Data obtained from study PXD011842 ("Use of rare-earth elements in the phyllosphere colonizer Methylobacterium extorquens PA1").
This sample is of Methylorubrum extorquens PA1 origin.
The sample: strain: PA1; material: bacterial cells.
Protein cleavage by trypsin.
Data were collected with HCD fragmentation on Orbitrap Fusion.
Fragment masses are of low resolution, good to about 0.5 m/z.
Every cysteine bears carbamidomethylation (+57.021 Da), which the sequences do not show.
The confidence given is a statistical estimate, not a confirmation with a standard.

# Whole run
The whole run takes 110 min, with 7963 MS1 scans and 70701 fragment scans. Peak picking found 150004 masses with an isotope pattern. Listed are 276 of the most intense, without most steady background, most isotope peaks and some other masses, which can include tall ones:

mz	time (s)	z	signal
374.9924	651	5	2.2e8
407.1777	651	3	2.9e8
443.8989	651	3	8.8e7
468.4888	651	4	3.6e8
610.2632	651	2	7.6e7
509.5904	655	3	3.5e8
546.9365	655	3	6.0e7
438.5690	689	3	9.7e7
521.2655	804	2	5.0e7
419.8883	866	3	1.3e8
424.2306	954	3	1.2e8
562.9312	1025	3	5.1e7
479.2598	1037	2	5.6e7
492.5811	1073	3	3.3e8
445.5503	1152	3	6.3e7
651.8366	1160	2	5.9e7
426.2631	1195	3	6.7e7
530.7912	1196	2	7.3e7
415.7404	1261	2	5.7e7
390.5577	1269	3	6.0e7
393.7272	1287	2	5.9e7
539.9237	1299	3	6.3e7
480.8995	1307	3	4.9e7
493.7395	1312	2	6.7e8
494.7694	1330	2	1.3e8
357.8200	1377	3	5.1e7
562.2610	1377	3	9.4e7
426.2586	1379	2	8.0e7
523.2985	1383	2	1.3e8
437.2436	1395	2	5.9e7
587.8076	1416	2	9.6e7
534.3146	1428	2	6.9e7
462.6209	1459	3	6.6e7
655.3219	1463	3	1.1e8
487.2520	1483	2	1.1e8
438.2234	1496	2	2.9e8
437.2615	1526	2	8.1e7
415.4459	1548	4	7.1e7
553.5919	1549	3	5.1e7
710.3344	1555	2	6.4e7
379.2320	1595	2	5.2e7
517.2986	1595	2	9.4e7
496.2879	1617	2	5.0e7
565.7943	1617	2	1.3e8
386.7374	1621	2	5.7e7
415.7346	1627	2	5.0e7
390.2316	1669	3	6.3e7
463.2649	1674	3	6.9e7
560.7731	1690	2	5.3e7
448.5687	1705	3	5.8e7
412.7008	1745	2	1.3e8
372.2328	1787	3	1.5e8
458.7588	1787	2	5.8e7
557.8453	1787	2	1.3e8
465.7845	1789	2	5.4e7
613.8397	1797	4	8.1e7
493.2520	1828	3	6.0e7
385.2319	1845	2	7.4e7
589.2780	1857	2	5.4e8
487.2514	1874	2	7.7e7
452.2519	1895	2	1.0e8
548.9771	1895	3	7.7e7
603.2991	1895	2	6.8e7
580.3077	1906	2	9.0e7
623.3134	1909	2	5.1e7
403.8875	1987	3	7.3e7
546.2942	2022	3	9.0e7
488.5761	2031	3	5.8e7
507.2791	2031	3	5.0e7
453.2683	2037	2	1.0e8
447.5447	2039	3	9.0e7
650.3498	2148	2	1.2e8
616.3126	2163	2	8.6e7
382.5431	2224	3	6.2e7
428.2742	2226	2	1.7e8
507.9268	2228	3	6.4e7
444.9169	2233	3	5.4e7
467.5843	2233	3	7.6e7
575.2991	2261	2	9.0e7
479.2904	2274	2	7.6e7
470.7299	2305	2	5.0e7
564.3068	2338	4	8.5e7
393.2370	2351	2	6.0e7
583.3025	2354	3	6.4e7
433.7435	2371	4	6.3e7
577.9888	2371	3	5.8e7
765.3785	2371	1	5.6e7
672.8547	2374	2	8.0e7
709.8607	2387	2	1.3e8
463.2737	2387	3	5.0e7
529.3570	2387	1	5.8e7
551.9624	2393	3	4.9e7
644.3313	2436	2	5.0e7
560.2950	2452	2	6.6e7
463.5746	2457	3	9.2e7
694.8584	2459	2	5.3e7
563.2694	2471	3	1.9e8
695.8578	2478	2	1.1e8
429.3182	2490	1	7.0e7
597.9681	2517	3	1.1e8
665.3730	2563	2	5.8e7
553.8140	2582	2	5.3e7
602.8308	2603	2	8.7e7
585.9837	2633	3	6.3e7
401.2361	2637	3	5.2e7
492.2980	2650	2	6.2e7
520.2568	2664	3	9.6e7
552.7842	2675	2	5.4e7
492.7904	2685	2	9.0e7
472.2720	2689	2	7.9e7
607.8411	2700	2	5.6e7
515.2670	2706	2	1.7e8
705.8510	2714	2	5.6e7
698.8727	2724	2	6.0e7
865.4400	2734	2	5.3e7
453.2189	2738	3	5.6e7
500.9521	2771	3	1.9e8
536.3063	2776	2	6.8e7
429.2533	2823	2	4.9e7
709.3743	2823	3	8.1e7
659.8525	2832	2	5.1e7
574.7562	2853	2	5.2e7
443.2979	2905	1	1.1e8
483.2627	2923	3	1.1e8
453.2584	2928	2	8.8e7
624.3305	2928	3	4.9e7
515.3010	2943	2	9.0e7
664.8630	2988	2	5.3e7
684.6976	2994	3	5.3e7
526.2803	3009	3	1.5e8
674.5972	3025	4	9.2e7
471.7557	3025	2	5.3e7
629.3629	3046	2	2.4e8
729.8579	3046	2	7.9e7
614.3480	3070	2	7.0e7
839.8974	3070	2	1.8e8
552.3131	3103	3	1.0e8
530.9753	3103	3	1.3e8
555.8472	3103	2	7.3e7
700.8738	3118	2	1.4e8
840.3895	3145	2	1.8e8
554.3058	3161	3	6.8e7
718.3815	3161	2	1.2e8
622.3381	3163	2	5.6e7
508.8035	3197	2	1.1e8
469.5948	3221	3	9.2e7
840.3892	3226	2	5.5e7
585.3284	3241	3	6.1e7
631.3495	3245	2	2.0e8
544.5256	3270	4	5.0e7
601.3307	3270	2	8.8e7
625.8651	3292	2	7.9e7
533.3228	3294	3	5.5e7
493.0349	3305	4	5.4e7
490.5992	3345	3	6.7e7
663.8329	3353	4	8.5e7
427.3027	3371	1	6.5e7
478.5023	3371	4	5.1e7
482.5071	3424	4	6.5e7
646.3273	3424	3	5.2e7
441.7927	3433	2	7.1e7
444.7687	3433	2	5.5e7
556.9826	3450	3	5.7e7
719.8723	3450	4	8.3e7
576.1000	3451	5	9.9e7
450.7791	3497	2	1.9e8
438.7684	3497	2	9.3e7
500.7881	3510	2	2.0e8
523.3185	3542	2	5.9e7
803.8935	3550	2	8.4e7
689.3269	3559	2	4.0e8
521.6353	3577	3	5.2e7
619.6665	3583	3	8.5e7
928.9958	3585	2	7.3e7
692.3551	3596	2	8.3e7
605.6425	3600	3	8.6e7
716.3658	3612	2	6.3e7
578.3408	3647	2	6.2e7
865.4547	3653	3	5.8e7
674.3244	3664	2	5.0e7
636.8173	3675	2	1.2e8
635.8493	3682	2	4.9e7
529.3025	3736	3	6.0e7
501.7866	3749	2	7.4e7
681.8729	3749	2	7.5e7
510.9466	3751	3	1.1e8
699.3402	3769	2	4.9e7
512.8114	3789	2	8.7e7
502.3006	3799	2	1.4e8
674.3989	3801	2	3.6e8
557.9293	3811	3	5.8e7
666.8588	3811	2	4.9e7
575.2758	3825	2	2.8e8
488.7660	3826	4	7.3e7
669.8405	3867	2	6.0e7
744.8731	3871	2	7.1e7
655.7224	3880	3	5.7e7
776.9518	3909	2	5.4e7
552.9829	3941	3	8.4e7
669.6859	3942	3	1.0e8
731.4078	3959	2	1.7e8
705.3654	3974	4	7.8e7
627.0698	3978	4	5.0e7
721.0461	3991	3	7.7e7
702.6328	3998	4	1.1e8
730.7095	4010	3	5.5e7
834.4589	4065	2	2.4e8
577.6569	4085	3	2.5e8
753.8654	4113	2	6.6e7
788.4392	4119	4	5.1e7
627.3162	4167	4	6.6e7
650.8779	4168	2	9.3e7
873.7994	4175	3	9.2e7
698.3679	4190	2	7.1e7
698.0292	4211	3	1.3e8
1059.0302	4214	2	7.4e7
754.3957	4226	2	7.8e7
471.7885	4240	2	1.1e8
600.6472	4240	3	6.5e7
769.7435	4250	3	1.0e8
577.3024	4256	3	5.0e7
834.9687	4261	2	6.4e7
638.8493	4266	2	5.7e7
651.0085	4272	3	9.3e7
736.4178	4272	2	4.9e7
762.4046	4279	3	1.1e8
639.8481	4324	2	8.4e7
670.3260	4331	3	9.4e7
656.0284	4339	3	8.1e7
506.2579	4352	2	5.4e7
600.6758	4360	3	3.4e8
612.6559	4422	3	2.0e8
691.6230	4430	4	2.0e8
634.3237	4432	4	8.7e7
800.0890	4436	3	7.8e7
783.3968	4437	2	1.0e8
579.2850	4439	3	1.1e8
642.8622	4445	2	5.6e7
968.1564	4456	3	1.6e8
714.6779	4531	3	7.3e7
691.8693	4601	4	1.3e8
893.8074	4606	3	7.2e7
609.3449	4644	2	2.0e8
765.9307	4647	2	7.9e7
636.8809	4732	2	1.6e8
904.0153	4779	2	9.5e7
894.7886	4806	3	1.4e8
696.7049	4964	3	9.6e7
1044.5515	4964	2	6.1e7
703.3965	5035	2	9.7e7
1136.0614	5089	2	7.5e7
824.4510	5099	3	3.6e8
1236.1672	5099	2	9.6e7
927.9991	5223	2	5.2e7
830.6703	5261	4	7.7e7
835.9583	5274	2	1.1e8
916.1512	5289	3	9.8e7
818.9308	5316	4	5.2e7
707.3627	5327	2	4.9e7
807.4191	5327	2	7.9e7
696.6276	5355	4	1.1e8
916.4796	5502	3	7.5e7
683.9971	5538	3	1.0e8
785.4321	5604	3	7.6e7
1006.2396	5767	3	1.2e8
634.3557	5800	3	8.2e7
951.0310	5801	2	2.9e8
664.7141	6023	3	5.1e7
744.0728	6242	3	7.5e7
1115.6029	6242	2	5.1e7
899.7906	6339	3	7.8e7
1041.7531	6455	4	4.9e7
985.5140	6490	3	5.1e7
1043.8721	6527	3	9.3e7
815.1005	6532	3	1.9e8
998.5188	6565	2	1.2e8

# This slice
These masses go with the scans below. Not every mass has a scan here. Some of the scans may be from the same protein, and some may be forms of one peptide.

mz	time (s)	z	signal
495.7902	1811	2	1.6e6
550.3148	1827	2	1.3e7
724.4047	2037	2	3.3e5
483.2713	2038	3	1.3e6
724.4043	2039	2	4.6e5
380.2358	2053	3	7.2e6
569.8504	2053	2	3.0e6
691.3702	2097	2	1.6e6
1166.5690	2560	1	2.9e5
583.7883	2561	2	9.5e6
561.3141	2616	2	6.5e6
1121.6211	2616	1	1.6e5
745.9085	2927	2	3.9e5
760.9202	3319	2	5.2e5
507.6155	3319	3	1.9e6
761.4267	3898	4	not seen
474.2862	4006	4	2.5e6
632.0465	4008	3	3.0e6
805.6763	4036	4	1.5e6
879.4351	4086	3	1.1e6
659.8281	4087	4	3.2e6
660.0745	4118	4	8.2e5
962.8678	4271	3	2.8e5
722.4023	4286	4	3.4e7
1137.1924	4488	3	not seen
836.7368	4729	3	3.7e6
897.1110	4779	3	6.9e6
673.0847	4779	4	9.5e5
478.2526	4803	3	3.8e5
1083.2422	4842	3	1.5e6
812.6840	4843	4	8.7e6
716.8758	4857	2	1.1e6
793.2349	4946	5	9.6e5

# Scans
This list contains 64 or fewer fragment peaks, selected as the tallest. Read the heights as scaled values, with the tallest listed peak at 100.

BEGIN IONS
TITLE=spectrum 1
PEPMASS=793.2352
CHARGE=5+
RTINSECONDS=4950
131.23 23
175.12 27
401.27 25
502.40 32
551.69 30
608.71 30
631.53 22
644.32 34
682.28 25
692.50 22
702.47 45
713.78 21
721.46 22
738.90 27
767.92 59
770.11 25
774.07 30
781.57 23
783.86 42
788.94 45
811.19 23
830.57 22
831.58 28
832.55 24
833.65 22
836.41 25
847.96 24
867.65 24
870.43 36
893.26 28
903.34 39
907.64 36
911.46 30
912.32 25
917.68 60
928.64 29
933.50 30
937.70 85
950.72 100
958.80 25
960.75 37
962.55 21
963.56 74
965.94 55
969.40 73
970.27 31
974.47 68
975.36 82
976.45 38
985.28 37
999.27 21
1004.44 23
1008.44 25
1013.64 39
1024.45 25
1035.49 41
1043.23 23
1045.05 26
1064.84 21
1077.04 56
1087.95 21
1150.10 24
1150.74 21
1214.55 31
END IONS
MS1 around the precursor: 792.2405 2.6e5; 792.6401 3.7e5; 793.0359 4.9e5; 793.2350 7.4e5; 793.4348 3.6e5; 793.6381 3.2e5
What each peak is: 175.12 -> y1 +R, 401.27 -> y3 +IL, 631.53 -> y5 +TE, 702.47 -> y6 +A, 830.57 -> y7 +Q, 1064.84 -> y18++, 1150.10 -> y20++ +AV, 1214.55 -> y21++ +E, 985.28 -> y26+++, 1008.44 -> b10, 867.65 -> b17++, 974.47 -> b19++ +VN, 1087.95 -> b21++ +VE
Rank 1: LTATAVRVPVFIGHAEAVNVEFERPISPEQATEILR via the M+2 peak [more likely than not] or LTATAVRVPVFIGHAEAVN(deam)VEFERPISPEQATEILR via the M+1 peak [less likely]

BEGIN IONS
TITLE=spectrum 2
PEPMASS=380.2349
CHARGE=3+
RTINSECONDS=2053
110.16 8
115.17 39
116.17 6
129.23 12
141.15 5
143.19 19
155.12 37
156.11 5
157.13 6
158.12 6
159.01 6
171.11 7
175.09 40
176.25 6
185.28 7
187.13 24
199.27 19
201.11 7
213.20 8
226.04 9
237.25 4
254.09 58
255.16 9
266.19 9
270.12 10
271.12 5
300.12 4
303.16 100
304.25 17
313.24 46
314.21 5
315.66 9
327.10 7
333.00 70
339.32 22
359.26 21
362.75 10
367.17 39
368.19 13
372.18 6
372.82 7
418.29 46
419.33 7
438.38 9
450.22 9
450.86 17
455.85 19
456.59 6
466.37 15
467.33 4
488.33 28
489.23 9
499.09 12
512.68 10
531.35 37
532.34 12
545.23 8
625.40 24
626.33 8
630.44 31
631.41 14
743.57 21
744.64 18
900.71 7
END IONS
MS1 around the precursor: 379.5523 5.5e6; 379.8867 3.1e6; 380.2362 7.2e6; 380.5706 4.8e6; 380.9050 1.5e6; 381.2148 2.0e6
What each peak is: 175.09 -> y1 +R, 303.16 -> y2 +K, 418.29 -> y3 +D, 531.35 -> y4 +I, 266.19 -> y4++, 630.44 -> y5 +V, 315.66 -> y5++, 743.57 -> y6 +L, 372.18 -> y6++, 450.22 -> y8++ +GV, 499.09 -> y9++ +P, 333.00 -> y9+++, 143.19 -> b2 +AA, 157.13 -> y1-H2O, 115.17 -> a2, 419.33 -> y3 M+1, 532.34 -> y4 M+1, 631.41 -> y5 M+1
Rank 1: AAPGVLVIDKR [almost certain]

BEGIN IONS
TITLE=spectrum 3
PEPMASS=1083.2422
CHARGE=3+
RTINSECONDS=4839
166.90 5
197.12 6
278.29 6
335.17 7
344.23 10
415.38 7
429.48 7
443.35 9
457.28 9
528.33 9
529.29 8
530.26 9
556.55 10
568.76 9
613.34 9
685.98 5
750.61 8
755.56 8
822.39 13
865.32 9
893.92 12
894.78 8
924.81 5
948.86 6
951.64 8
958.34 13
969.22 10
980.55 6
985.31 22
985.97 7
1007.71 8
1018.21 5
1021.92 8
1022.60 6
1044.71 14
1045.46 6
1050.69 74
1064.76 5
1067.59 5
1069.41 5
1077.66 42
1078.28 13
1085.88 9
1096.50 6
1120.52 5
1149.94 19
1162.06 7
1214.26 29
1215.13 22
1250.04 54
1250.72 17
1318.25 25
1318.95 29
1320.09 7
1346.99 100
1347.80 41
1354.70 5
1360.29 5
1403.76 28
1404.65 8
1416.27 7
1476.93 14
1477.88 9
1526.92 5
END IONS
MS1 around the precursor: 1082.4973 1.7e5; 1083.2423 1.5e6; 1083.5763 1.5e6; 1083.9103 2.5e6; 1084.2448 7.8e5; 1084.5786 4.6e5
What each peak is: 530.26 -> y4, 755.56 -> y13++, 893.92 -> y15++ +FE, 958.34 -> y16++ +E, 1007.71 -> y17++ +V, 1064.76 -> y18++ +N, 1149.94 -> y20++ +AV, 1214.26 -> y21++ +E, 1250.04 -> y22++ +A, 1318.25 -> y23++ +H, 1346.99 -> y24++ +G, 1476.93 -> y26++ +FI, 1018.21 -> y27+++ +V, 1050.69 -> y28+++ +P, 197.12 -> b2 +VP, 443.35 -> b4 +VF, 556.55 -> b5 +I, 613.34 -> b6 +G, 750.61 -> b7 +H, 1120.52 -> b11, 1096.50 -> b20++, 278.29 -> b3-H2O, 528.33 -> a5, 1077.66 -> p-H2O+++
Rank 1: VPVFIGHAEAVNVEFERPISPEQATEILR [almost certain]

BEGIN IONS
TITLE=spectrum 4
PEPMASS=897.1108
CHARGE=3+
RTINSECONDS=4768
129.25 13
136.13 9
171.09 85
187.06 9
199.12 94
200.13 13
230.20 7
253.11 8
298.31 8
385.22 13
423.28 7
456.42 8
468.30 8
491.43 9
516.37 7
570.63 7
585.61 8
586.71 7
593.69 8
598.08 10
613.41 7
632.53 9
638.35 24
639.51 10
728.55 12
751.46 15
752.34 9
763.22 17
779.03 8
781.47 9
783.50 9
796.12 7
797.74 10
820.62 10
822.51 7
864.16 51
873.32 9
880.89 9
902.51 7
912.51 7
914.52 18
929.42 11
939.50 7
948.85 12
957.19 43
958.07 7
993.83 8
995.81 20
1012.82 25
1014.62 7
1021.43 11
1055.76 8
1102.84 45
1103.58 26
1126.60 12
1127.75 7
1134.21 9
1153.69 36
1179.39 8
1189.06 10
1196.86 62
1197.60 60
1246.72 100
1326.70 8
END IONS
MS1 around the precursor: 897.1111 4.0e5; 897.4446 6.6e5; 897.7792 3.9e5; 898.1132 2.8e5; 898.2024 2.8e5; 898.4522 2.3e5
What each peak is: 491.43 -> y4, 638.35 -> y5 +F, 751.46 -> y6 +L, 1126.60 -> y9 +MDE, 1197.60 -> y10 +A, 1326.70 -> y11 +E, 820.62 -> y15++, 864.16 -> y16++ +S, 957.19 -> y18++ +SV, 1021.43 -> y19++ +Q, 1102.84 -> y20++ +Y, 1196.86 -> y22++ +ST, 199.12 -> b2 +VV, 298.31 -> b3 +V, 385.22 -> b4 +S, 468.30 -> b5-H2O, 171.09 -> a2, 136.13 -> Imm-Y, 639.51 -> y5 M+1, 752.34 -> y6 M+1, 1127.75 -> y9 M+1
Rank 1: VVVSTYQSVSGAGKEAMDELFSQTR [almost certain]

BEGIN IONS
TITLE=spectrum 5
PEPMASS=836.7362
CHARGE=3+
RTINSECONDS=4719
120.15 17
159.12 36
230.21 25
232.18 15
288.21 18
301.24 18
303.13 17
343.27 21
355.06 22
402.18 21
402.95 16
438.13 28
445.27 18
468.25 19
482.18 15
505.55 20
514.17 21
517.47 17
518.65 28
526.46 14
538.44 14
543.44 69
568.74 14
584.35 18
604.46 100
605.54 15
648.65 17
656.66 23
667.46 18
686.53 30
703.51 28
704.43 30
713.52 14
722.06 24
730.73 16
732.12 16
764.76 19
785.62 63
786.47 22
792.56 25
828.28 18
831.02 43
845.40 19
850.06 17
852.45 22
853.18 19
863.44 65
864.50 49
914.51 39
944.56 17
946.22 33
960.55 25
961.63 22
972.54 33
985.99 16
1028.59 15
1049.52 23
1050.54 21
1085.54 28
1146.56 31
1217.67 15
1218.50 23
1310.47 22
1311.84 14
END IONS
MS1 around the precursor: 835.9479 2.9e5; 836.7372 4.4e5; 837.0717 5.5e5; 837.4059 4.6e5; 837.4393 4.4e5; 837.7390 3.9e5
What each peak is: 288.21 -> y2 +LR, 402.18 -> y3 +N, 517.47 -> y4 +D, 604.46 -> y5 +S, 703.51 -> y6 +V, 863.44 -> y7 +C, 1049.52 -> y8 +W, 514.17 -> b4, 686.53 -> b6 +AT, 785.62 -> b7 +V, 914.51 -> b8 +E, 1028.59 -> b9 +N, 1085.54 -> b10 +G, 543.44 -> b10++, 730.73 -> b13++ +LNF, 845.40 -> y7-H2O, 732.12 -> y12-H2O++, 831.02 -> p-H2O+++, 120.15 -> Imm-F, 159.12 -> Imm-W, 605.54 -> y5 M+1, 786.47 -> b7 M+1
Rank 1: IREDATVENGLNFWCVSDNLR [almost certain]

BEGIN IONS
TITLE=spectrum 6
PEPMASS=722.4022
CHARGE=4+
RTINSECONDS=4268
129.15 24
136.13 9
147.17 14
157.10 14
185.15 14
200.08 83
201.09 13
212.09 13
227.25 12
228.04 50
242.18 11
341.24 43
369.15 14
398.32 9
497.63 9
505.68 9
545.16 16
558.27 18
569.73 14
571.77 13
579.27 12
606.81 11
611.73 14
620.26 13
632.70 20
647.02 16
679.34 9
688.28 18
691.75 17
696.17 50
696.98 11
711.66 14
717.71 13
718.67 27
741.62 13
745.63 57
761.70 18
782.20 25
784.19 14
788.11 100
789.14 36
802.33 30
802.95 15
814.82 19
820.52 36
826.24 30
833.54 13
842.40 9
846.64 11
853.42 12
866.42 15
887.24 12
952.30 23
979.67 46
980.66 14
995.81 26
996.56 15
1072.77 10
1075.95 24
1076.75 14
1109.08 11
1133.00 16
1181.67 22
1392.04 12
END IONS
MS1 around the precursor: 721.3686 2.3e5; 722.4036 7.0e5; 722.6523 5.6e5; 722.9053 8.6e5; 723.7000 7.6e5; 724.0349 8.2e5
What each peak is: 147.17 -> y1 +K, 979.67 -> y9, 696.17 -> y13++, 745.63 -> y14++ +V, 497.63 -> y14+++, 802.33 -> y15++ +L, 866.42 -> y16++ +Q, 952.30 -> y18++ +TA, 995.81 -> y19++ +S, 1075.95 -> y20++ +C, 717.71 -> y20+++, 1133.00 -> y21++ +N, 788.11 -> y22+++ +P, 228.04 -> b2 +NI, 341.24 -> b3 +I, 129.15 -> y1-H2O, 242.18 -> y2-H2O, 200.08 -> a2, 980.66 -> y9 M+1
Rank 1: NIIANPNCSTAQLVVALKPLHEAATIK [almost certain]

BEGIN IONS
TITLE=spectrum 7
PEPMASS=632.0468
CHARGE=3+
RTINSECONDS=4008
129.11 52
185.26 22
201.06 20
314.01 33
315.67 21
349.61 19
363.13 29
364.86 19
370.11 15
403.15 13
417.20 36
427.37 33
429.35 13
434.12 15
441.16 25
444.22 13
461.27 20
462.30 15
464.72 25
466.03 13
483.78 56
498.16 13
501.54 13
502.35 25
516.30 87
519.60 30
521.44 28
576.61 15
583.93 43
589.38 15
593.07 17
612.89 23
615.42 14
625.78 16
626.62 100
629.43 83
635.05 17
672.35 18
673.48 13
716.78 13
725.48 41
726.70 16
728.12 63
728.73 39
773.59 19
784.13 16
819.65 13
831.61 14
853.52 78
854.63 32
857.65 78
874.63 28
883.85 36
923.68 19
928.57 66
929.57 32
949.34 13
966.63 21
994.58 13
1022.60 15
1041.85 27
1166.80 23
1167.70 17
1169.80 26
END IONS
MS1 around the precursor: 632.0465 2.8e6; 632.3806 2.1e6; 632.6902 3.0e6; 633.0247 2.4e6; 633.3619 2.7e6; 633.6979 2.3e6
What each peak is: 417.20 -> y3 +NRK, 516.30 -> y4 +V, 629.43 -> y5 +L, 728.73 -> y6 +V, 364.86 -> y6++, 857.65 -> y7 +E, 429.35 -> y7++, 928.57 -> y8 +A, 1041.85 -> y9 +I, 521.44 -> y9++, 1169.80 -> y10 +Q, 635.05 -> y11++ +V, 784.13 -> y14++ +LNA, 819.65 -> y15++ +A, 883.85 -> y17++ +GA, 441.16 -> b5, 314.01 -> b7++ +NA, 725.48 -> b8 +V, 853.52 -> b9 +Q, 427.37 -> b9++, 966.63 -> b10 +I, 483.78 -> b10++, 519.60 -> b11++ +A, 1166.80 -> b12 +E, 583.93 -> b12++, 129.11 -> y1-H2O or b3++, 874.63 -> b17++ or y17-H2O++, 854.63 -> b9 M+1, 929.57 -> y8 M+1, 1167.70 -> b12 M+1
Rank 1: KGAALNAVQIAEVLVNRK [almost certain]

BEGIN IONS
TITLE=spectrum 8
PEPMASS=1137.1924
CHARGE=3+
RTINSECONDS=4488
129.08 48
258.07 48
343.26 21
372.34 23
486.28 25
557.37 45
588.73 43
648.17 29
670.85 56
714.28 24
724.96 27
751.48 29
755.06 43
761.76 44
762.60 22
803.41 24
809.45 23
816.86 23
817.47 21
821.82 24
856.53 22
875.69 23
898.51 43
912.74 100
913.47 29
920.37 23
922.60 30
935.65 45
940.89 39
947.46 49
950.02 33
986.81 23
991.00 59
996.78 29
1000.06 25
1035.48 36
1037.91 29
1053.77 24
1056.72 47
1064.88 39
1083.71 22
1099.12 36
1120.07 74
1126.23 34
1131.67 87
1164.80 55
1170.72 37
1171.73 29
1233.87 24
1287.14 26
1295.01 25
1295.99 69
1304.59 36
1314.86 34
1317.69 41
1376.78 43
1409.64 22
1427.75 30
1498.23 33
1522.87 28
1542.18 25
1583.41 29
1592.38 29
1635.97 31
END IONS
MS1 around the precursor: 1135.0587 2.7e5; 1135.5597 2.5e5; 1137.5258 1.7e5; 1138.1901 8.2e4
What each peak is: 1522.87 -> y14, 1635.97 -> y15 +L, 898.51 -> y16++ +C, 1295.01 -> y23++, 1376.78 -> y24++ +Y, 557.37 -> b5, 1083.71 -> b9, 1170.72 -> b10 +S, 751.48 -> b13++ +DTD, 1053.77 -> b18++, 809.45 -> y15-H2O++, 803.41 -> b7-H2O, 935.65 -> b16-H2O++, 1304.59 -> y12 or b24++, 1171.73 -> b10 M+1
Rank 1: VKTLDTYDFSDTDICLMSAGGETSKEWSPR [highly likely]

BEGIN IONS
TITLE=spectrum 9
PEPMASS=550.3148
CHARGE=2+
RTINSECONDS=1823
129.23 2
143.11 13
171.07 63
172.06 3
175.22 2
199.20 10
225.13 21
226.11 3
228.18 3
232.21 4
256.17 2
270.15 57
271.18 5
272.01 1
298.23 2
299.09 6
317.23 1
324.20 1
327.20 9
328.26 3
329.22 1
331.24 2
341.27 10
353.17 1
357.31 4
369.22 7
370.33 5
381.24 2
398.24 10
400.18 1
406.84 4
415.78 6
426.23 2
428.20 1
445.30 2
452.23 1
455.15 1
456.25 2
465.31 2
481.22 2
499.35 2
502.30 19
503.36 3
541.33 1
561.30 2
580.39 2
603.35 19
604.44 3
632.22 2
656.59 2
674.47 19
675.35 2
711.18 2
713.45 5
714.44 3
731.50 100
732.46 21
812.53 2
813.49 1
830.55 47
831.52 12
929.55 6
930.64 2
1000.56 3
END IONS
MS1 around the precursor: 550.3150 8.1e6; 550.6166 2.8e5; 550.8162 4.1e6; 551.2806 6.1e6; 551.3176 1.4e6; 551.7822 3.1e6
What each peak is: 175.22 -> y1 +R, 232.21 -> y2 +G, 445.30 -> y4 +NV, 502.30 -> y5 +G, 603.35 -> y6 +T, 674.47 -> y7 +A, 731.50 -> y8 +G, 830.55 -> y9 +V, 415.78 -> y9++, 929.55 -> y10 +V, 465.31 -> y10++, 1000.56 -> y11 +A, 171.07 -> b2 +VA, 270.15 -> b3 +V, 369.22 -> b4 +V, 426.23 -> b5 +G, 713.45 -> y8-H2O, 580.39 -> b7-H2O, 143.11 -> a2, 341.27 -> a4, 398.24 -> a5, 503.36 -> y5 M+1, 604.44 -> y6 M+1, 675.35 -> y7 M+1, 732.46 -> y8 M+1, 831.52 -> y9 M+1, 930.64 -> y10 M+1
Rank 1: VAVVGATGNVGR [almost certain]

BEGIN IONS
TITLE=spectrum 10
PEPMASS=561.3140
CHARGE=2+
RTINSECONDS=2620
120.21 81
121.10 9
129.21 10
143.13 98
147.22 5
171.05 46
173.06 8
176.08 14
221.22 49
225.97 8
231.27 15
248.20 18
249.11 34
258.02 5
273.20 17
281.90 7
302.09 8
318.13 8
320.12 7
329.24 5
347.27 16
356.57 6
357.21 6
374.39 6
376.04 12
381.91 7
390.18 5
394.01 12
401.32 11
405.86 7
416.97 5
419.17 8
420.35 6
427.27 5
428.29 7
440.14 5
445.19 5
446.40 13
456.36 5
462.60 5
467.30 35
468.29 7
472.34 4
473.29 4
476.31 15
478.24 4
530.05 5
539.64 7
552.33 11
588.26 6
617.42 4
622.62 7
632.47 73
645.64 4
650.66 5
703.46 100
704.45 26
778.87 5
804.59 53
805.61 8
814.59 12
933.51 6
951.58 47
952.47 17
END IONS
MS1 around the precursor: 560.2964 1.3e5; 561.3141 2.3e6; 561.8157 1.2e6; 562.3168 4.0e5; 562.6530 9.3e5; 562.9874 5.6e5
What each peak is: 147.22 -> y1 +K, 248.20 -> y2 +T, 347.27 -> y3 +V, 446.40 -> y4 +V, 632.47 -> y6 +GE, 703.46 -> y7 +A, 804.59 -> y8 +T, 951.58 -> y9 +F, 476.31 -> y9++, 171.05 -> b2 +AV, 318.13 -> b3 +F, 419.17 -> b4 +T, 129.21 -> y1-H2O, 231.27 -> y2-NH3, 329.24 -> y3-H2O, 428.29 -> y4-H2O, 394.01 -> y8-H2O++, 933.51 -> y9-H2O, 401.32 -> b4-H2O, 472.34 -> b5-H2O, 143.13 -> a2, 552.33 -> p-H2O++, 120.21 -> Imm-F, 704.45 -> y7 M+1, 805.61 -> y8 M+1, 952.47 -> y9 M+1
Rank 1: AVFTAGEVVTK [almost certain]

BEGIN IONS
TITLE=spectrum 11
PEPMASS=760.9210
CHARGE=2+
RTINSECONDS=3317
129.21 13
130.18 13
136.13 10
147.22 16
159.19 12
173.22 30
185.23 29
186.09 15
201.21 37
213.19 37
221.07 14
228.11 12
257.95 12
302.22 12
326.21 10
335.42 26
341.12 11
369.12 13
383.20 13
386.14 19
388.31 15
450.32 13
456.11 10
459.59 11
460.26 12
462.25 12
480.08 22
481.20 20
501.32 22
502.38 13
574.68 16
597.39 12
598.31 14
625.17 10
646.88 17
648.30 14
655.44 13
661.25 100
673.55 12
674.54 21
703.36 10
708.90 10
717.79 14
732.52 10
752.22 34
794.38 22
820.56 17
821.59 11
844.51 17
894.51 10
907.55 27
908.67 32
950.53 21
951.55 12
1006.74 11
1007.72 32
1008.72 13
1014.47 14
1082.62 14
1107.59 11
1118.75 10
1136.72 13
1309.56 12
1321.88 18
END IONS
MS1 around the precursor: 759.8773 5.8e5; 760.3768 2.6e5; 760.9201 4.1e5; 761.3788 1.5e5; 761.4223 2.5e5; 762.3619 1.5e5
What each peak is: 147.22 -> y1 +K, 501.32 -> y4 +KIL, 673.55 -> y6 +GD, 820.56 -> y7 +F, 907.55 -> y8 +S, 1006.74 -> y9 +V, 661.25 -> y12++ +GQE, 717.79 -> y13++ +L, 201.21 -> b2 +SL, 257.95 -> b3 +G, 386.14 -> b4 +Q, 129.21 -> y1-H2O, 655.44 -> y6-H2O, 369.12 -> b4-NH3, 597.39 -> b6-NH3, 173.22 -> a2, 752.22 -> p-H2O++, 821.59 -> y7 M+1
Rank 1: SLGQEVSFGDKILK [almost certain]

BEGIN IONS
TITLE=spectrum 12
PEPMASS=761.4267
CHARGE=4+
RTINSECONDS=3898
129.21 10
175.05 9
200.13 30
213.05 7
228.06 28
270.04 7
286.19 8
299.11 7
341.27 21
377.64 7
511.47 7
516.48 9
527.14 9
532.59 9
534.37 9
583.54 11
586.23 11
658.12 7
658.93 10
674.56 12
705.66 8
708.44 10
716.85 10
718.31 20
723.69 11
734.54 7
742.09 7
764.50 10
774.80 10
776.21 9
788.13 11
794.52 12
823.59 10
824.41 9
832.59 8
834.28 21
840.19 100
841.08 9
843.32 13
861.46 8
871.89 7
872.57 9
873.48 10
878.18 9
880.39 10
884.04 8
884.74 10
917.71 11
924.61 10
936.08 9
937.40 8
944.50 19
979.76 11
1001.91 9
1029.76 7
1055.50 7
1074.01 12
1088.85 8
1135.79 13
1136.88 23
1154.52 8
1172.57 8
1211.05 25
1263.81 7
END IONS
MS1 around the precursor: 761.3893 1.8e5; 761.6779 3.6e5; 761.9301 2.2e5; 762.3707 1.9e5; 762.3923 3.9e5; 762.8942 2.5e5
Compared with scan 6, the neutral mass is about 156.10 Da heavier. Recurring here: scan 6's b2 and b3. Shifted by that mass, divided by the ion's charge: that scan's y9 to 1135.79 (y10 here), y14++ to 823.59 (y15++ here), y16++ to 944.50 (y17++ here), y19++ to 1074.01 (y20++ here), y21++ to 1211.05 (y22++ here).
What each peak is: 175.05 -> y1 +R, 1135.79 -> y10, 516.48 -> y14+++, 823.59 -> y15++ +V, 944.50 -> y17++ +QL, 979.76 -> y18++ +A, 1074.01 -> y20++ +ST, 1211.05 -> y22++ +NC, 840.19 -> y23+++ +P, 878.18 -> y24+++ +N, 228.06 -> b2 +NI, 341.27 -> b3 +I, 286.19 -> y2-NH3, 200.13 -> a2, 880.39 -> y16++ or b8-NH3
Rank 1: NIIANPNCSTAQLVVALKPLHEAATIKR [almost certain]

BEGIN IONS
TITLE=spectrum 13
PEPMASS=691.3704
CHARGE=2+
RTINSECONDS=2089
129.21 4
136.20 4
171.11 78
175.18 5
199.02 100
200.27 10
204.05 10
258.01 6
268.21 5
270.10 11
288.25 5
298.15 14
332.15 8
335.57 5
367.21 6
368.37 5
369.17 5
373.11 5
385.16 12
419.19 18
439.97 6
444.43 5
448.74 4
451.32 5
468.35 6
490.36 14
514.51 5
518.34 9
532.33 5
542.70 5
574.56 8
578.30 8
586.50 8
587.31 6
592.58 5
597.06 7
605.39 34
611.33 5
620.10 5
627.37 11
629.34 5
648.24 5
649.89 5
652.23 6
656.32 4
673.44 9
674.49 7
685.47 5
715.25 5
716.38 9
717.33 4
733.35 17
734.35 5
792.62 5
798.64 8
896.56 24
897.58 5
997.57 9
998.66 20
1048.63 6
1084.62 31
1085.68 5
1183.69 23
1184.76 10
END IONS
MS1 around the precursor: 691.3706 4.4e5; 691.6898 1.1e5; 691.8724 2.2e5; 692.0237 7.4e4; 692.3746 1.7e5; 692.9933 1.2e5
Relative to scan 4, this peptide measures about 1307.58 Da lighter. Recurring here: that scan's b2, b3 and b4. Shifted by that mass, divided by the ion's charge: that scan's y20++ to 448.74 (y9++ here), y22++ to 542.70 (y11++ here).
What each peak is: 204.05 -> y2 +GK, 332.15 -> y4 +GA, 419.19 -> y5 +S, 518.34 -> y6 +V, 605.39 -> y7 +S, 733.35 -> y8 +Q, 896.56 -> y9 +Y, 448.74 -> y9++, 997.57 -> y10 +T, 1084.62 -> y11 +S, 542.70 -> y11++, 1183.69 -> y12 +V, 199.02 -> b2 +VV, 298.15 -> b3 +V, 385.16 -> b4 +S, 715.25 -> y8-H2O, 716.38 -> y8-NH3, 490.36 -> y10-H2O++, 468.35 -> b5-H2O, 171.11 -> a2, 270.10 -> a3, 136.20 -> Imm-Y, 717.33 -> y8-NH3 M+1, 734.35 -> y8 M+1, 897.58 -> y9 M+1, 1085.68 -> y11 M+1, 1184.76 -> y12 M+1
Rank 1: VVVSTYQSVSGAGK [almost certain]

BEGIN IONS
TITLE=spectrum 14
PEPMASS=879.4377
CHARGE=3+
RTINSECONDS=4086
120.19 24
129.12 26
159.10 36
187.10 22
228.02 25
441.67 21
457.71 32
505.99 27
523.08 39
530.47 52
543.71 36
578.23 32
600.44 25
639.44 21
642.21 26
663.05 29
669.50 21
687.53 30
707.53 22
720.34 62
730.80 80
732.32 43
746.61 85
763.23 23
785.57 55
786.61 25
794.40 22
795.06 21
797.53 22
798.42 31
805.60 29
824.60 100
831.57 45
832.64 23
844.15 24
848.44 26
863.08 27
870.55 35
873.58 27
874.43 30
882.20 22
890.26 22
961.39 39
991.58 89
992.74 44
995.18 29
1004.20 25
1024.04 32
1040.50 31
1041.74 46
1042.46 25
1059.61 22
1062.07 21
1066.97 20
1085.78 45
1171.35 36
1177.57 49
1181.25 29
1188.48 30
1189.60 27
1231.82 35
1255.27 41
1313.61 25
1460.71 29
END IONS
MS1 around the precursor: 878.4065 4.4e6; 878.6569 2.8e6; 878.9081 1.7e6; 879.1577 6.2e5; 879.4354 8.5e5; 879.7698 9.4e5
Relative to scan 5, the neutral mass is about 128.10 Da heavier. Recurring here: that scan's b7, b10, b10++ and b13++. Moved by the same mass: that scan's y3 to 530.47 (y4 here), y5 to 732.32 (y6 here), y6 to 831.57 (y7 here), y7 to 991.58 (y8 here), y8 to 1177.57 (y9 here).
What each peak is: 530.47 -> y4, 732.32 -> y6 +SD, 831.57 -> y7 +V, 991.58 -> y8 +C, 1177.57 -> y9 +W, 663.05 -> y10++ +F, 720.34 -> y11++ +N, 1062.07 -> y18++, 785.57 -> b7, 457.71 -> b8++ +E, 1085.78 -> b10 +NG, 543.71 -> b10++, 730.80 -> b13++ +LNF, 129.12 -> y1-H2O, 669.50 -> b6-NH3, 873.58 -> p-H2O+++, 120.19 -> Imm-F, 159.10 -> Imm-W, 786.61 -> b7 M+1, 832.64 -> y7 M+1, 992.74 -> y8 M+1
Rank 1: IREDATVENGLNFWCVSDNLRK [almost certain]

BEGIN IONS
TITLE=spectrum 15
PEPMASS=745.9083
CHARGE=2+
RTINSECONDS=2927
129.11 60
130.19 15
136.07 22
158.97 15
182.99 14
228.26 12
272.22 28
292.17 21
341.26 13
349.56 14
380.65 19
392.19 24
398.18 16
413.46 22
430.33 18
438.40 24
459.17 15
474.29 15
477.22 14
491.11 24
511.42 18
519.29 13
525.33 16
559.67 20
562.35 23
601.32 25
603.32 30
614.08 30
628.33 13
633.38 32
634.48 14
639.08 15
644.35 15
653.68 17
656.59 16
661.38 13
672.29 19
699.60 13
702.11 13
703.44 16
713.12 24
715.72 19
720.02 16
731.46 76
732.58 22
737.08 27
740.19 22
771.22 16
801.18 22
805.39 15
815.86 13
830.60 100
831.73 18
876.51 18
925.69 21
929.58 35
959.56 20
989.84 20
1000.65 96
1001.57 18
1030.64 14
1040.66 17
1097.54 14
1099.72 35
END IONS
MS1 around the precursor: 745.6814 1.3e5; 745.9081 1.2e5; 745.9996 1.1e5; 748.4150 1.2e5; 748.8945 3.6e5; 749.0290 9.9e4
Compared with scan 9, the neutral mass is about 391.19 Da heavier. The peaks in common include scan 9's y6, y8, y9, y10 and y11. Moved by the same mass: that scan's b2 to 562.35 (b5 here), b3 to 661.38 (b6 here).
What each peak is: 603.32 -> y6, 731.46 -> y8 +GA, 830.60 -> y9 +V, 929.58 -> y10 +V, 1000.65 -> y11 +A, 1099.72 -> y12 +V, 392.19 -> b3 +(carb)-GYK, 562.35 -> b5 +VA, 661.38 -> b6 +V, 474.29 -> b4-NH3, 644.35 -> b6-NH3, 633.38 -> a6, 737.08 -> p-H2O++, 136.07 -> Imm-Y, 732.58 -> y8 M+1, 831.73 -> y9 M+1, 1001.57 -> y11 M+1
Rank 1: (carb)-GYKVAVVGATGNVGR [highly likely]

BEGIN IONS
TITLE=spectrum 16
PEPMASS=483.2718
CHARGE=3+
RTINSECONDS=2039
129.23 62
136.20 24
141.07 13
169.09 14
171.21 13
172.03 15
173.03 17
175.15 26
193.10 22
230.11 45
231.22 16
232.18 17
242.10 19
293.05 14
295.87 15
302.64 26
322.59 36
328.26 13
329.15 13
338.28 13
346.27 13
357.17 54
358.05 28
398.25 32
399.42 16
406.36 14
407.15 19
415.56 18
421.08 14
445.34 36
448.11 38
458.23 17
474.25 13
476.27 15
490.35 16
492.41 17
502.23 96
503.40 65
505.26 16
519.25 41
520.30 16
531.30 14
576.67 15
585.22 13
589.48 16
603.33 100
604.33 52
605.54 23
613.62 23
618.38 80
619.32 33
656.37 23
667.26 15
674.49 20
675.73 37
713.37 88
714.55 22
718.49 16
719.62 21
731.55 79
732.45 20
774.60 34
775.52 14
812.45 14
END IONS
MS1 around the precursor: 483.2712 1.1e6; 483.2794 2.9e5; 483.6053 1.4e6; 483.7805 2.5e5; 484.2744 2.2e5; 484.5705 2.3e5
Against scan 15, this peptide measures about 43.01 Da lighter. Recurring here: that scan's y6 and y8. Shifted by that mass: that scan's b5 to 519.25, b6 to 618.38.
What each peak is: 175.15 -> y1 +R, 232.18 -> y2 +G, 445.34 -> y4 +NV, 502.23 -> y5 +G, 603.33 -> y6 +T, 674.49 -> y7 +A, 731.55 -> y8 +G, 448.11 -> b4, 519.25 -> b5 +A, 618.38 -> b6 +V, 774.60 -> b8 +VG, 193.10 -> a2, 136.20 -> Imm-Y, 520.30 -> b5 M+1, 604.33 -> y6 M+1, 619.32 -> b6 M+1, 732.45 -> y8 M+1, 775.52 -> b8 M+1
Rank 1: GYKVAVVGATGNVGR [almost certain]

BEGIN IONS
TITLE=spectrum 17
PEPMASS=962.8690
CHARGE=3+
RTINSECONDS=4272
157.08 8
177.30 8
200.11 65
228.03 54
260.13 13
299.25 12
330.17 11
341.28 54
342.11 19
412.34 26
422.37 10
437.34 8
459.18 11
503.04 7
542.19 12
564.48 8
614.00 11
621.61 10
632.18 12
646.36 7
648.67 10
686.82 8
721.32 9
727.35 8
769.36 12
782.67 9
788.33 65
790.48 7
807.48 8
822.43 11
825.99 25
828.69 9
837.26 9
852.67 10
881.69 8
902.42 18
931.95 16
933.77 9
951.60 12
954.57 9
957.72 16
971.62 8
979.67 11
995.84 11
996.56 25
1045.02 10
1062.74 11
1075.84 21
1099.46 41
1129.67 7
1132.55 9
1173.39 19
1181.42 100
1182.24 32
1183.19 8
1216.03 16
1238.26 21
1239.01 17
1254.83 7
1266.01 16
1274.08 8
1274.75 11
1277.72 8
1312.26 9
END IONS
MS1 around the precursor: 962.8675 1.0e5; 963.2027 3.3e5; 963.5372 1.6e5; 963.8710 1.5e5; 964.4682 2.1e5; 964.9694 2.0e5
The same neutral mass as scan 6, at another charge and at about the same time. The peaks in common include that scan's b2, b3, y9, y19++, y20++ and y21++.
What each peak is: 260.13 -> y2 +IK, 503.04 -> y5 +AAT, 632.18 -> y6 +E, 769.36 -> y7 +H, 979.67 -> y9 +PL, 646.36 -> y12++ +ALK, 995.84 -> y19++, 1075.84 -> y20++ +C, 1132.55 -> y21++ +N, 1181.42 -> y22++ +P, 1238.26 -> y23++ +N, 825.99 -> y23+++, 1274.08 -> y24++ +A, 228.03 -> b2 +NI, 341.28 -> b3 +I, 412.34 -> b4 +A, 954.57 -> b18++, 1274.75 -> y12-NH3, 686.82 -> y13-H2O++, 1254.83 -> b24-H2O++, 200.11 -> a2
Rank 1: NIIANPNCSTAQLVVALKPLHEAATIK [almost certain]

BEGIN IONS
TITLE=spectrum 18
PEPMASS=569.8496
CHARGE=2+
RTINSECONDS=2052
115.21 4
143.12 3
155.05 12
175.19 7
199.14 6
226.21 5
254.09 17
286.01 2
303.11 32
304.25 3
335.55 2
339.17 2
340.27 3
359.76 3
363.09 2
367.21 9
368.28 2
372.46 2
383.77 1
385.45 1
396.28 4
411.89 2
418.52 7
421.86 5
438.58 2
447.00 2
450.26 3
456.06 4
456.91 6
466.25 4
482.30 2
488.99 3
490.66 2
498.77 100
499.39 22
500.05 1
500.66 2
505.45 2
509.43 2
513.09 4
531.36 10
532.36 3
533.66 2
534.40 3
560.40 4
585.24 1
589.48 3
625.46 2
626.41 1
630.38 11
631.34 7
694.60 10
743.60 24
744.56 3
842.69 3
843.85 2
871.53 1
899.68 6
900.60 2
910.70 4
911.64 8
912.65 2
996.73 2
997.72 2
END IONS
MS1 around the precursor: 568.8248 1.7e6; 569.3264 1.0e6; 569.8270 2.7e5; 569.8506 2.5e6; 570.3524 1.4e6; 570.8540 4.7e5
The same neutral mass as scan 2, at another charge and at about the same time. Shared peaks include that scan's b2, y1, y2, y4, y5, y6, y6++ and y9++.
What each peak is: 175.19 -> y1 +R, 303.11 -> y2 +K, 531.36 -> y4 +ID, 630.38 -> y5 +V, 743.60 -> y6 +L, 372.46 -> y6++, 842.69 -> y7 +V, 421.86 -> y7++, 899.68 -> y8 +G, 498.77 -> y9++ +P, 534.40 -> y10++ +A, 143.12 -> b2 +AA, 396.28 -> b5 +PGV, 115.21 -> a2, 532.36 -> y4 M+1, 744.56 -> y6 M+1, 843.85 -> y7 M+1, 900.60 -> y8 M+1
Rank 1: AAPGVLVIDKR [almost certain]

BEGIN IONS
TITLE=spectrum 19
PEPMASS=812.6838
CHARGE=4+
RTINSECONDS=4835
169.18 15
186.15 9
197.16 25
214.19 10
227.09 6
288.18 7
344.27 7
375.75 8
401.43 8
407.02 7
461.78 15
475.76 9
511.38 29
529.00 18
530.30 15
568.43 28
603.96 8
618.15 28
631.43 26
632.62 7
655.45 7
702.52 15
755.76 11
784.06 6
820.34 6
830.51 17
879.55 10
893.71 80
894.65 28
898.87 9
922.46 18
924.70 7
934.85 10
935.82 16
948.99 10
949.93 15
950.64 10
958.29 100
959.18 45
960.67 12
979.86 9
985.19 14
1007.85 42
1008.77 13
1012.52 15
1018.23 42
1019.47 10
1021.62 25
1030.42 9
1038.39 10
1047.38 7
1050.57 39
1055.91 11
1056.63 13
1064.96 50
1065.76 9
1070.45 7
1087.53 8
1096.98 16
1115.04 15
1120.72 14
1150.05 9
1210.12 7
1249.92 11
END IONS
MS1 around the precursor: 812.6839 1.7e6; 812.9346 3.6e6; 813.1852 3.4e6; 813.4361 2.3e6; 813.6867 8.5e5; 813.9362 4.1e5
The same neutral mass as scan 3, at another charge and at about the same time. Recurring here: that scan's y15++, y16++, y17++, y18++, y20++, y22++, y27+++ and y28+++.
What each peak is: 288.18 -> y2 +LR, 401.43 -> y3 +I, 530.30 -> y4 +E, 631.43 -> y5 +T, 702.52 -> y6 +A, 830.51 -> y7 +Q, 1056.63 -> y9 +PE, 529.00 -> y9++, 820.34 -> y14++, 893.71 -> y15++ +F, 958.29 -> y16++ +E, 1007.85 -> y17++ +V, 1064.96 -> y18++ +N, 1150.05 -> y20++ +AV, 1249.92 -> y22++ +AE, 985.19 -> y26+++, 1018.23 -> y27+++ +V, 1050.57 -> y28+++ +P, 197.16 -> b2 +VP, 375.75 -> b7++, 950.64 -> b9 +AE, 475.76 -> b9++, 1021.62 -> b10 +A, 511.38 -> b10++, 1120.72 -> b11 +V, 618.15 -> b12++ +N, 1096.98 -> b20++, 1210.12 -> b22++ +PE, 948.99 -> y16-H2O++, 169.18 -> a2, 632.62 -> y5 M+1
Rank 1: VPVFIGHAEAVNVEFERPISPEQATEILR [almost certain]

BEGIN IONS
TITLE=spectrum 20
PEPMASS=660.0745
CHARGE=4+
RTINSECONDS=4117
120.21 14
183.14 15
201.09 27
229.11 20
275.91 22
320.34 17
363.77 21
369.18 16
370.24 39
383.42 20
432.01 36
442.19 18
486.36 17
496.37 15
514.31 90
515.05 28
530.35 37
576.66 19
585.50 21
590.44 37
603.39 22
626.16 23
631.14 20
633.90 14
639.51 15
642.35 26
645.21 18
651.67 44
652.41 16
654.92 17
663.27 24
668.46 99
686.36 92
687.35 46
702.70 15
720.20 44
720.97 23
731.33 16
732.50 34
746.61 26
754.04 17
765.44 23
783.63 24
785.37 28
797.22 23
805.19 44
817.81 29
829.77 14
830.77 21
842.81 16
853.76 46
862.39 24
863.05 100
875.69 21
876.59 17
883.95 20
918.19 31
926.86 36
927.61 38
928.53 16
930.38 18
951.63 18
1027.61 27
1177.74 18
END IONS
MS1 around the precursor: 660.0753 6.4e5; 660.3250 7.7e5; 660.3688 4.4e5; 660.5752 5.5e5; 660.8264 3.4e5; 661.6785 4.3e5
Relative to scan 14, this peptide measures about 0.98 Da heavier. Shared peaks include scan 14's b7, y4, y6 and y11++.
What each peak is: 530.35 -> y4, 732.50 -> y6 +SD, 720.20 -> y11++, 805.19 -> y13++ +GL, 862.39 -> y14++ +N(deam), 926.86 -> y15++ +E, 651.67 -> y16+++ +V, 514.31 -> b4, 686.36 -> b6 +AT, 785.37 -> b7 +V, 731.33 -> b13++, 120.21 -> Imm-F, 687.35 -> b6 M+1
Rank 1: IREDATVEN(deam)GLNFWCVSDNLRK [more likely than not] or IREDATVENGLN(deam)FWCVSDNLRK [less likely]

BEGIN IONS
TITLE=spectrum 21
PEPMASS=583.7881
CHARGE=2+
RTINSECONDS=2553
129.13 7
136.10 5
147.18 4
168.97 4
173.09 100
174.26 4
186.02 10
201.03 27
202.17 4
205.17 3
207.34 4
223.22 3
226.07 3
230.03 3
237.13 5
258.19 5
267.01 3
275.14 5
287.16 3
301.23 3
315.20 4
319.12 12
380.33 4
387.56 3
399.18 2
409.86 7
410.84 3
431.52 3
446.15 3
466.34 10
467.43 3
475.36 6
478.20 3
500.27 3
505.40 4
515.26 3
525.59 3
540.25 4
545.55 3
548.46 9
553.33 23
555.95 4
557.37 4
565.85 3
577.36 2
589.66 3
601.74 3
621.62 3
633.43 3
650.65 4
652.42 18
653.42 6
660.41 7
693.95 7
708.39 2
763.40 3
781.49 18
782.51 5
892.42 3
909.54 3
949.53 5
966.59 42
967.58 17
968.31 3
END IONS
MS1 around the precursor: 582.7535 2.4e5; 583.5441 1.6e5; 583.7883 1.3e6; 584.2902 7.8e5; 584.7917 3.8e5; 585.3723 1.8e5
Relative to scan 11, this peptide measures about 354.27 Da lighter. Recurring here: scan 11's b2, b3 and y1. Shifted by that mass: scan 11's y6 to 319.12 (y3 here), y7 to 466.34 (y4 here), y8 to 553.33 (y5 here), y9 to 652.42 (y6 here).
What each peak is: 147.18 -> y1 +K, 319.12 -> y3 +GD, 466.34 -> y4 +F, 553.33 -> y5 +S, 652.42 -> y6 +V, 781.49 -> y7 +E, 909.54 -> y8 +Q, 966.59 -> y9 +G, 201.03 -> b2 +SL, 258.19 -> b3 +G, 515.26 -> b5 +QE, 129.13 -> y1-H2O, 301.23 -> y3-H2O, 763.40 -> y7-H2O, 949.53 -> y9-NH3, 173.09 -> a2, 467.43 -> y4 M+1, 653.42 -> y6 M+1, 782.51 -> y7 M+1, 967.58 -> y9 M+1
Rank 1: SLGQEVSFGDK [almost certain]

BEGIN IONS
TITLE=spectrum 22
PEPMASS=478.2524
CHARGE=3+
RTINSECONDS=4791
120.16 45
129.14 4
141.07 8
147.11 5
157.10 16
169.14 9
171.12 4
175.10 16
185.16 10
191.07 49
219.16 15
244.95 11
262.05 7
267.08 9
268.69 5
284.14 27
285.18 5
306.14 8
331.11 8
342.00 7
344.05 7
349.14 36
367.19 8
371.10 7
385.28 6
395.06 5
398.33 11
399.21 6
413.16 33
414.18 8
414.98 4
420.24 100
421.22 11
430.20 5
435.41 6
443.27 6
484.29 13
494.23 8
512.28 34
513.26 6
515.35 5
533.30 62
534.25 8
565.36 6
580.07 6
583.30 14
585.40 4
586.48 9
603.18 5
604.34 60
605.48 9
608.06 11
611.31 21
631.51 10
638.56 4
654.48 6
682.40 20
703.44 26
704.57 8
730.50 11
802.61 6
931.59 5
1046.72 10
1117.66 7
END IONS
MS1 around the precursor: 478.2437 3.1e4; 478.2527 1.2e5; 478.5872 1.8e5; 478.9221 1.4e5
What each peak is: 175.10 -> y1 +R, 262.05 -> y2 +S, 349.14 -> y3 +S, 420.24 -> y4 +A, 533.30 -> y5 +L, 604.34 -> y6 +A, 703.44 -> y7 +V, 802.61 -> y8 +V, 931.59 -> y9 +E, 1117.66 -> y11 +AD, 608.06 -> y12++ +P, 219.16 -> b2 +AF, 730.50 -> b7, 586.48 -> b12++, 157.10 -> y1-H2O, 331.11 -> y3-H2O, 484.29 -> b5-H2O, 191.07 -> a2, 120.16 -> Imm-F, 421.22 -> y4 M+1, 534.25 -> y5 M+1, 605.48 -> y6 M+1, 704.57 -> y7 M+1
Rank 1: AFPADEVVALASSR [almost certain]

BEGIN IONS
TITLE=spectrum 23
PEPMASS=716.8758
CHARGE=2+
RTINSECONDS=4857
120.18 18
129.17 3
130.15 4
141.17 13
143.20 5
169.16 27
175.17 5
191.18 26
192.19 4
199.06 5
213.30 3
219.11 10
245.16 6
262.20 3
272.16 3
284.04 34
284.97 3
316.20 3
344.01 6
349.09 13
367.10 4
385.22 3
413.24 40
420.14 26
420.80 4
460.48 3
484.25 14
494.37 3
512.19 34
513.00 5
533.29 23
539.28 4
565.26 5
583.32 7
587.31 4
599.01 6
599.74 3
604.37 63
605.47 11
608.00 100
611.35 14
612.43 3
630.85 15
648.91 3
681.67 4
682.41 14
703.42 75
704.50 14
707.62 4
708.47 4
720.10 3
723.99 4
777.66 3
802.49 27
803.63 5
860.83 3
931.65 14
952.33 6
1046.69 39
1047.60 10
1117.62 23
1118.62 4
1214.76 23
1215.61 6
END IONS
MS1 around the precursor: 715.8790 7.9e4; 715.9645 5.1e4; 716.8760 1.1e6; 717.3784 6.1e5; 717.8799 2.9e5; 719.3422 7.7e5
Same neutral mass as scan 22, in a different charge state. Shared peaks include scan 22's y4, y5, y6, y7, y8, y9, y11 and y12++.
What each peak is: 175.17 -> y1 +R, 262.20 -> y2 +S, 349.09 -> y3 +S, 420.14 -> y4 +A, 533.29 -> y5 +L, 604.37 -> y6 +A, 703.42 -> y7 +V, 802.49 -> y8 +V, 931.65 -> y9 +E, 1046.69 -> y10 +D, 1117.62 -> y11 +A, 1214.76 -> y12 +P, 608.00 -> y12++, 219.11 -> b2 +AF, 316.20 -> b3 +P, 245.16 -> y2-NH3, 587.31 -> y6-NH3, 484.25 -> b5-H2O, 191.18 -> a2, 120.18 -> Imm-F, 605.47 -> y6 M+1, 704.50 -> y7 M+1, 803.63 -> y8 M+1, 1047.60 -> y10 M+1, 1118.62 -> y11 M+1, 1215.61 -> y12 M+1
Rank 1: AFPADEVVALASSR [almost certain]

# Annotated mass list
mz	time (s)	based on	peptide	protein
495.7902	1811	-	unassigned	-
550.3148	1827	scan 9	VAVVGATGNVGR	asd
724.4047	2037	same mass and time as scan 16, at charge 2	GYKVAVVGATGNVGR	asd
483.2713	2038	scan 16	GYKVAVVGATGNVGR	asd
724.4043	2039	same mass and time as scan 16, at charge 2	GYKVAVVGATGNVGR	asd
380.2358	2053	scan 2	AAPGVLVIDKR	asd
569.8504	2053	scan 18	AAPGVLVIDKR	asd
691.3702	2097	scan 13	VVVSTYQSVSGAGK	asd
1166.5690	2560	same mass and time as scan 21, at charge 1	SLGQEVSFGDK	asd
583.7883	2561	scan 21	SLGQEVSFGDK	asd
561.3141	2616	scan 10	AVFTAGEVVTK	asd
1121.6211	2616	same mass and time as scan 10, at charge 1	AVFTAGEVVTK	asd
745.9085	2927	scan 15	(carb)-GYKVAVVGATGNVGR	asd
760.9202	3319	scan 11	SLGQEVSFGDKILK	asd
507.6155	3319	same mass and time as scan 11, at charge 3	SLGQEVSFGDKILK	asd
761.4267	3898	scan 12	NIIANPNCSTAQLVVALKPLHEAATIKR	asd
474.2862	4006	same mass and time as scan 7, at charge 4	KGAALNAVQIAEVLVNRK	asd
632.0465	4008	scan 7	KGAALNAVQIAEVLVNRK	asd
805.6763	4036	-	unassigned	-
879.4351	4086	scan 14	IREDATVENGLNFWCVSDNLRK	asd
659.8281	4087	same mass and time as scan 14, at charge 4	IREDATVENGLNFWCVSDNLRK	asd
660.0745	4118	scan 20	IREDATVEN(deam)GLNFWCVSDNLRK (site uncertain)	asd
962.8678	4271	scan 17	NIIANPNCSTAQLVVALKPLHEAATIK	asd
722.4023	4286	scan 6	NIIANPNCSTAQLVVALKPLHEAATIK	asd
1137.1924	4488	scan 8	VKTLDTYDFSDTDICLMSAGGETSKEWSPR	asd
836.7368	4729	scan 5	IREDATVENGLNFWCVSDNLR	asd
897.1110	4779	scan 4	VVVSTYQSVSGAGKEAMDELFSQTR	asd
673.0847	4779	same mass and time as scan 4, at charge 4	VVVSTYQSVSGAGKEAMDELFSQTR	asd
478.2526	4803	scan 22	AFPADEVVALASSR	asd
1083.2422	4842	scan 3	VPVFIGHAEAVNVEFERPISPEQATEILR	asd
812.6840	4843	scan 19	VPVFIGHAEAVNVEFERPISPEQATEILR	asd
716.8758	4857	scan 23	AFPADEVVALASSR	asd
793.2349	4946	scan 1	LTATAVRVPVFIGHAEAVNVEFERPISPEQATEILR via the M+2 peak (uncertain)	asd

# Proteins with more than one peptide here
- Scans 1, 2, 3, 4, 5, 6, 7, 8, 9, 10, 11, 12, 13, 14, 15, 16, 17, 18, 19, 20, 21, 22 and 23: 17 peptides of Aspartate-semialdehyde dehydrogenase (asd, B7KQK4, Methylorubrum extorquens). These scans cover residues 2-16, 26-83, 123-186, 229-275 and 297-335 of its 344 residues.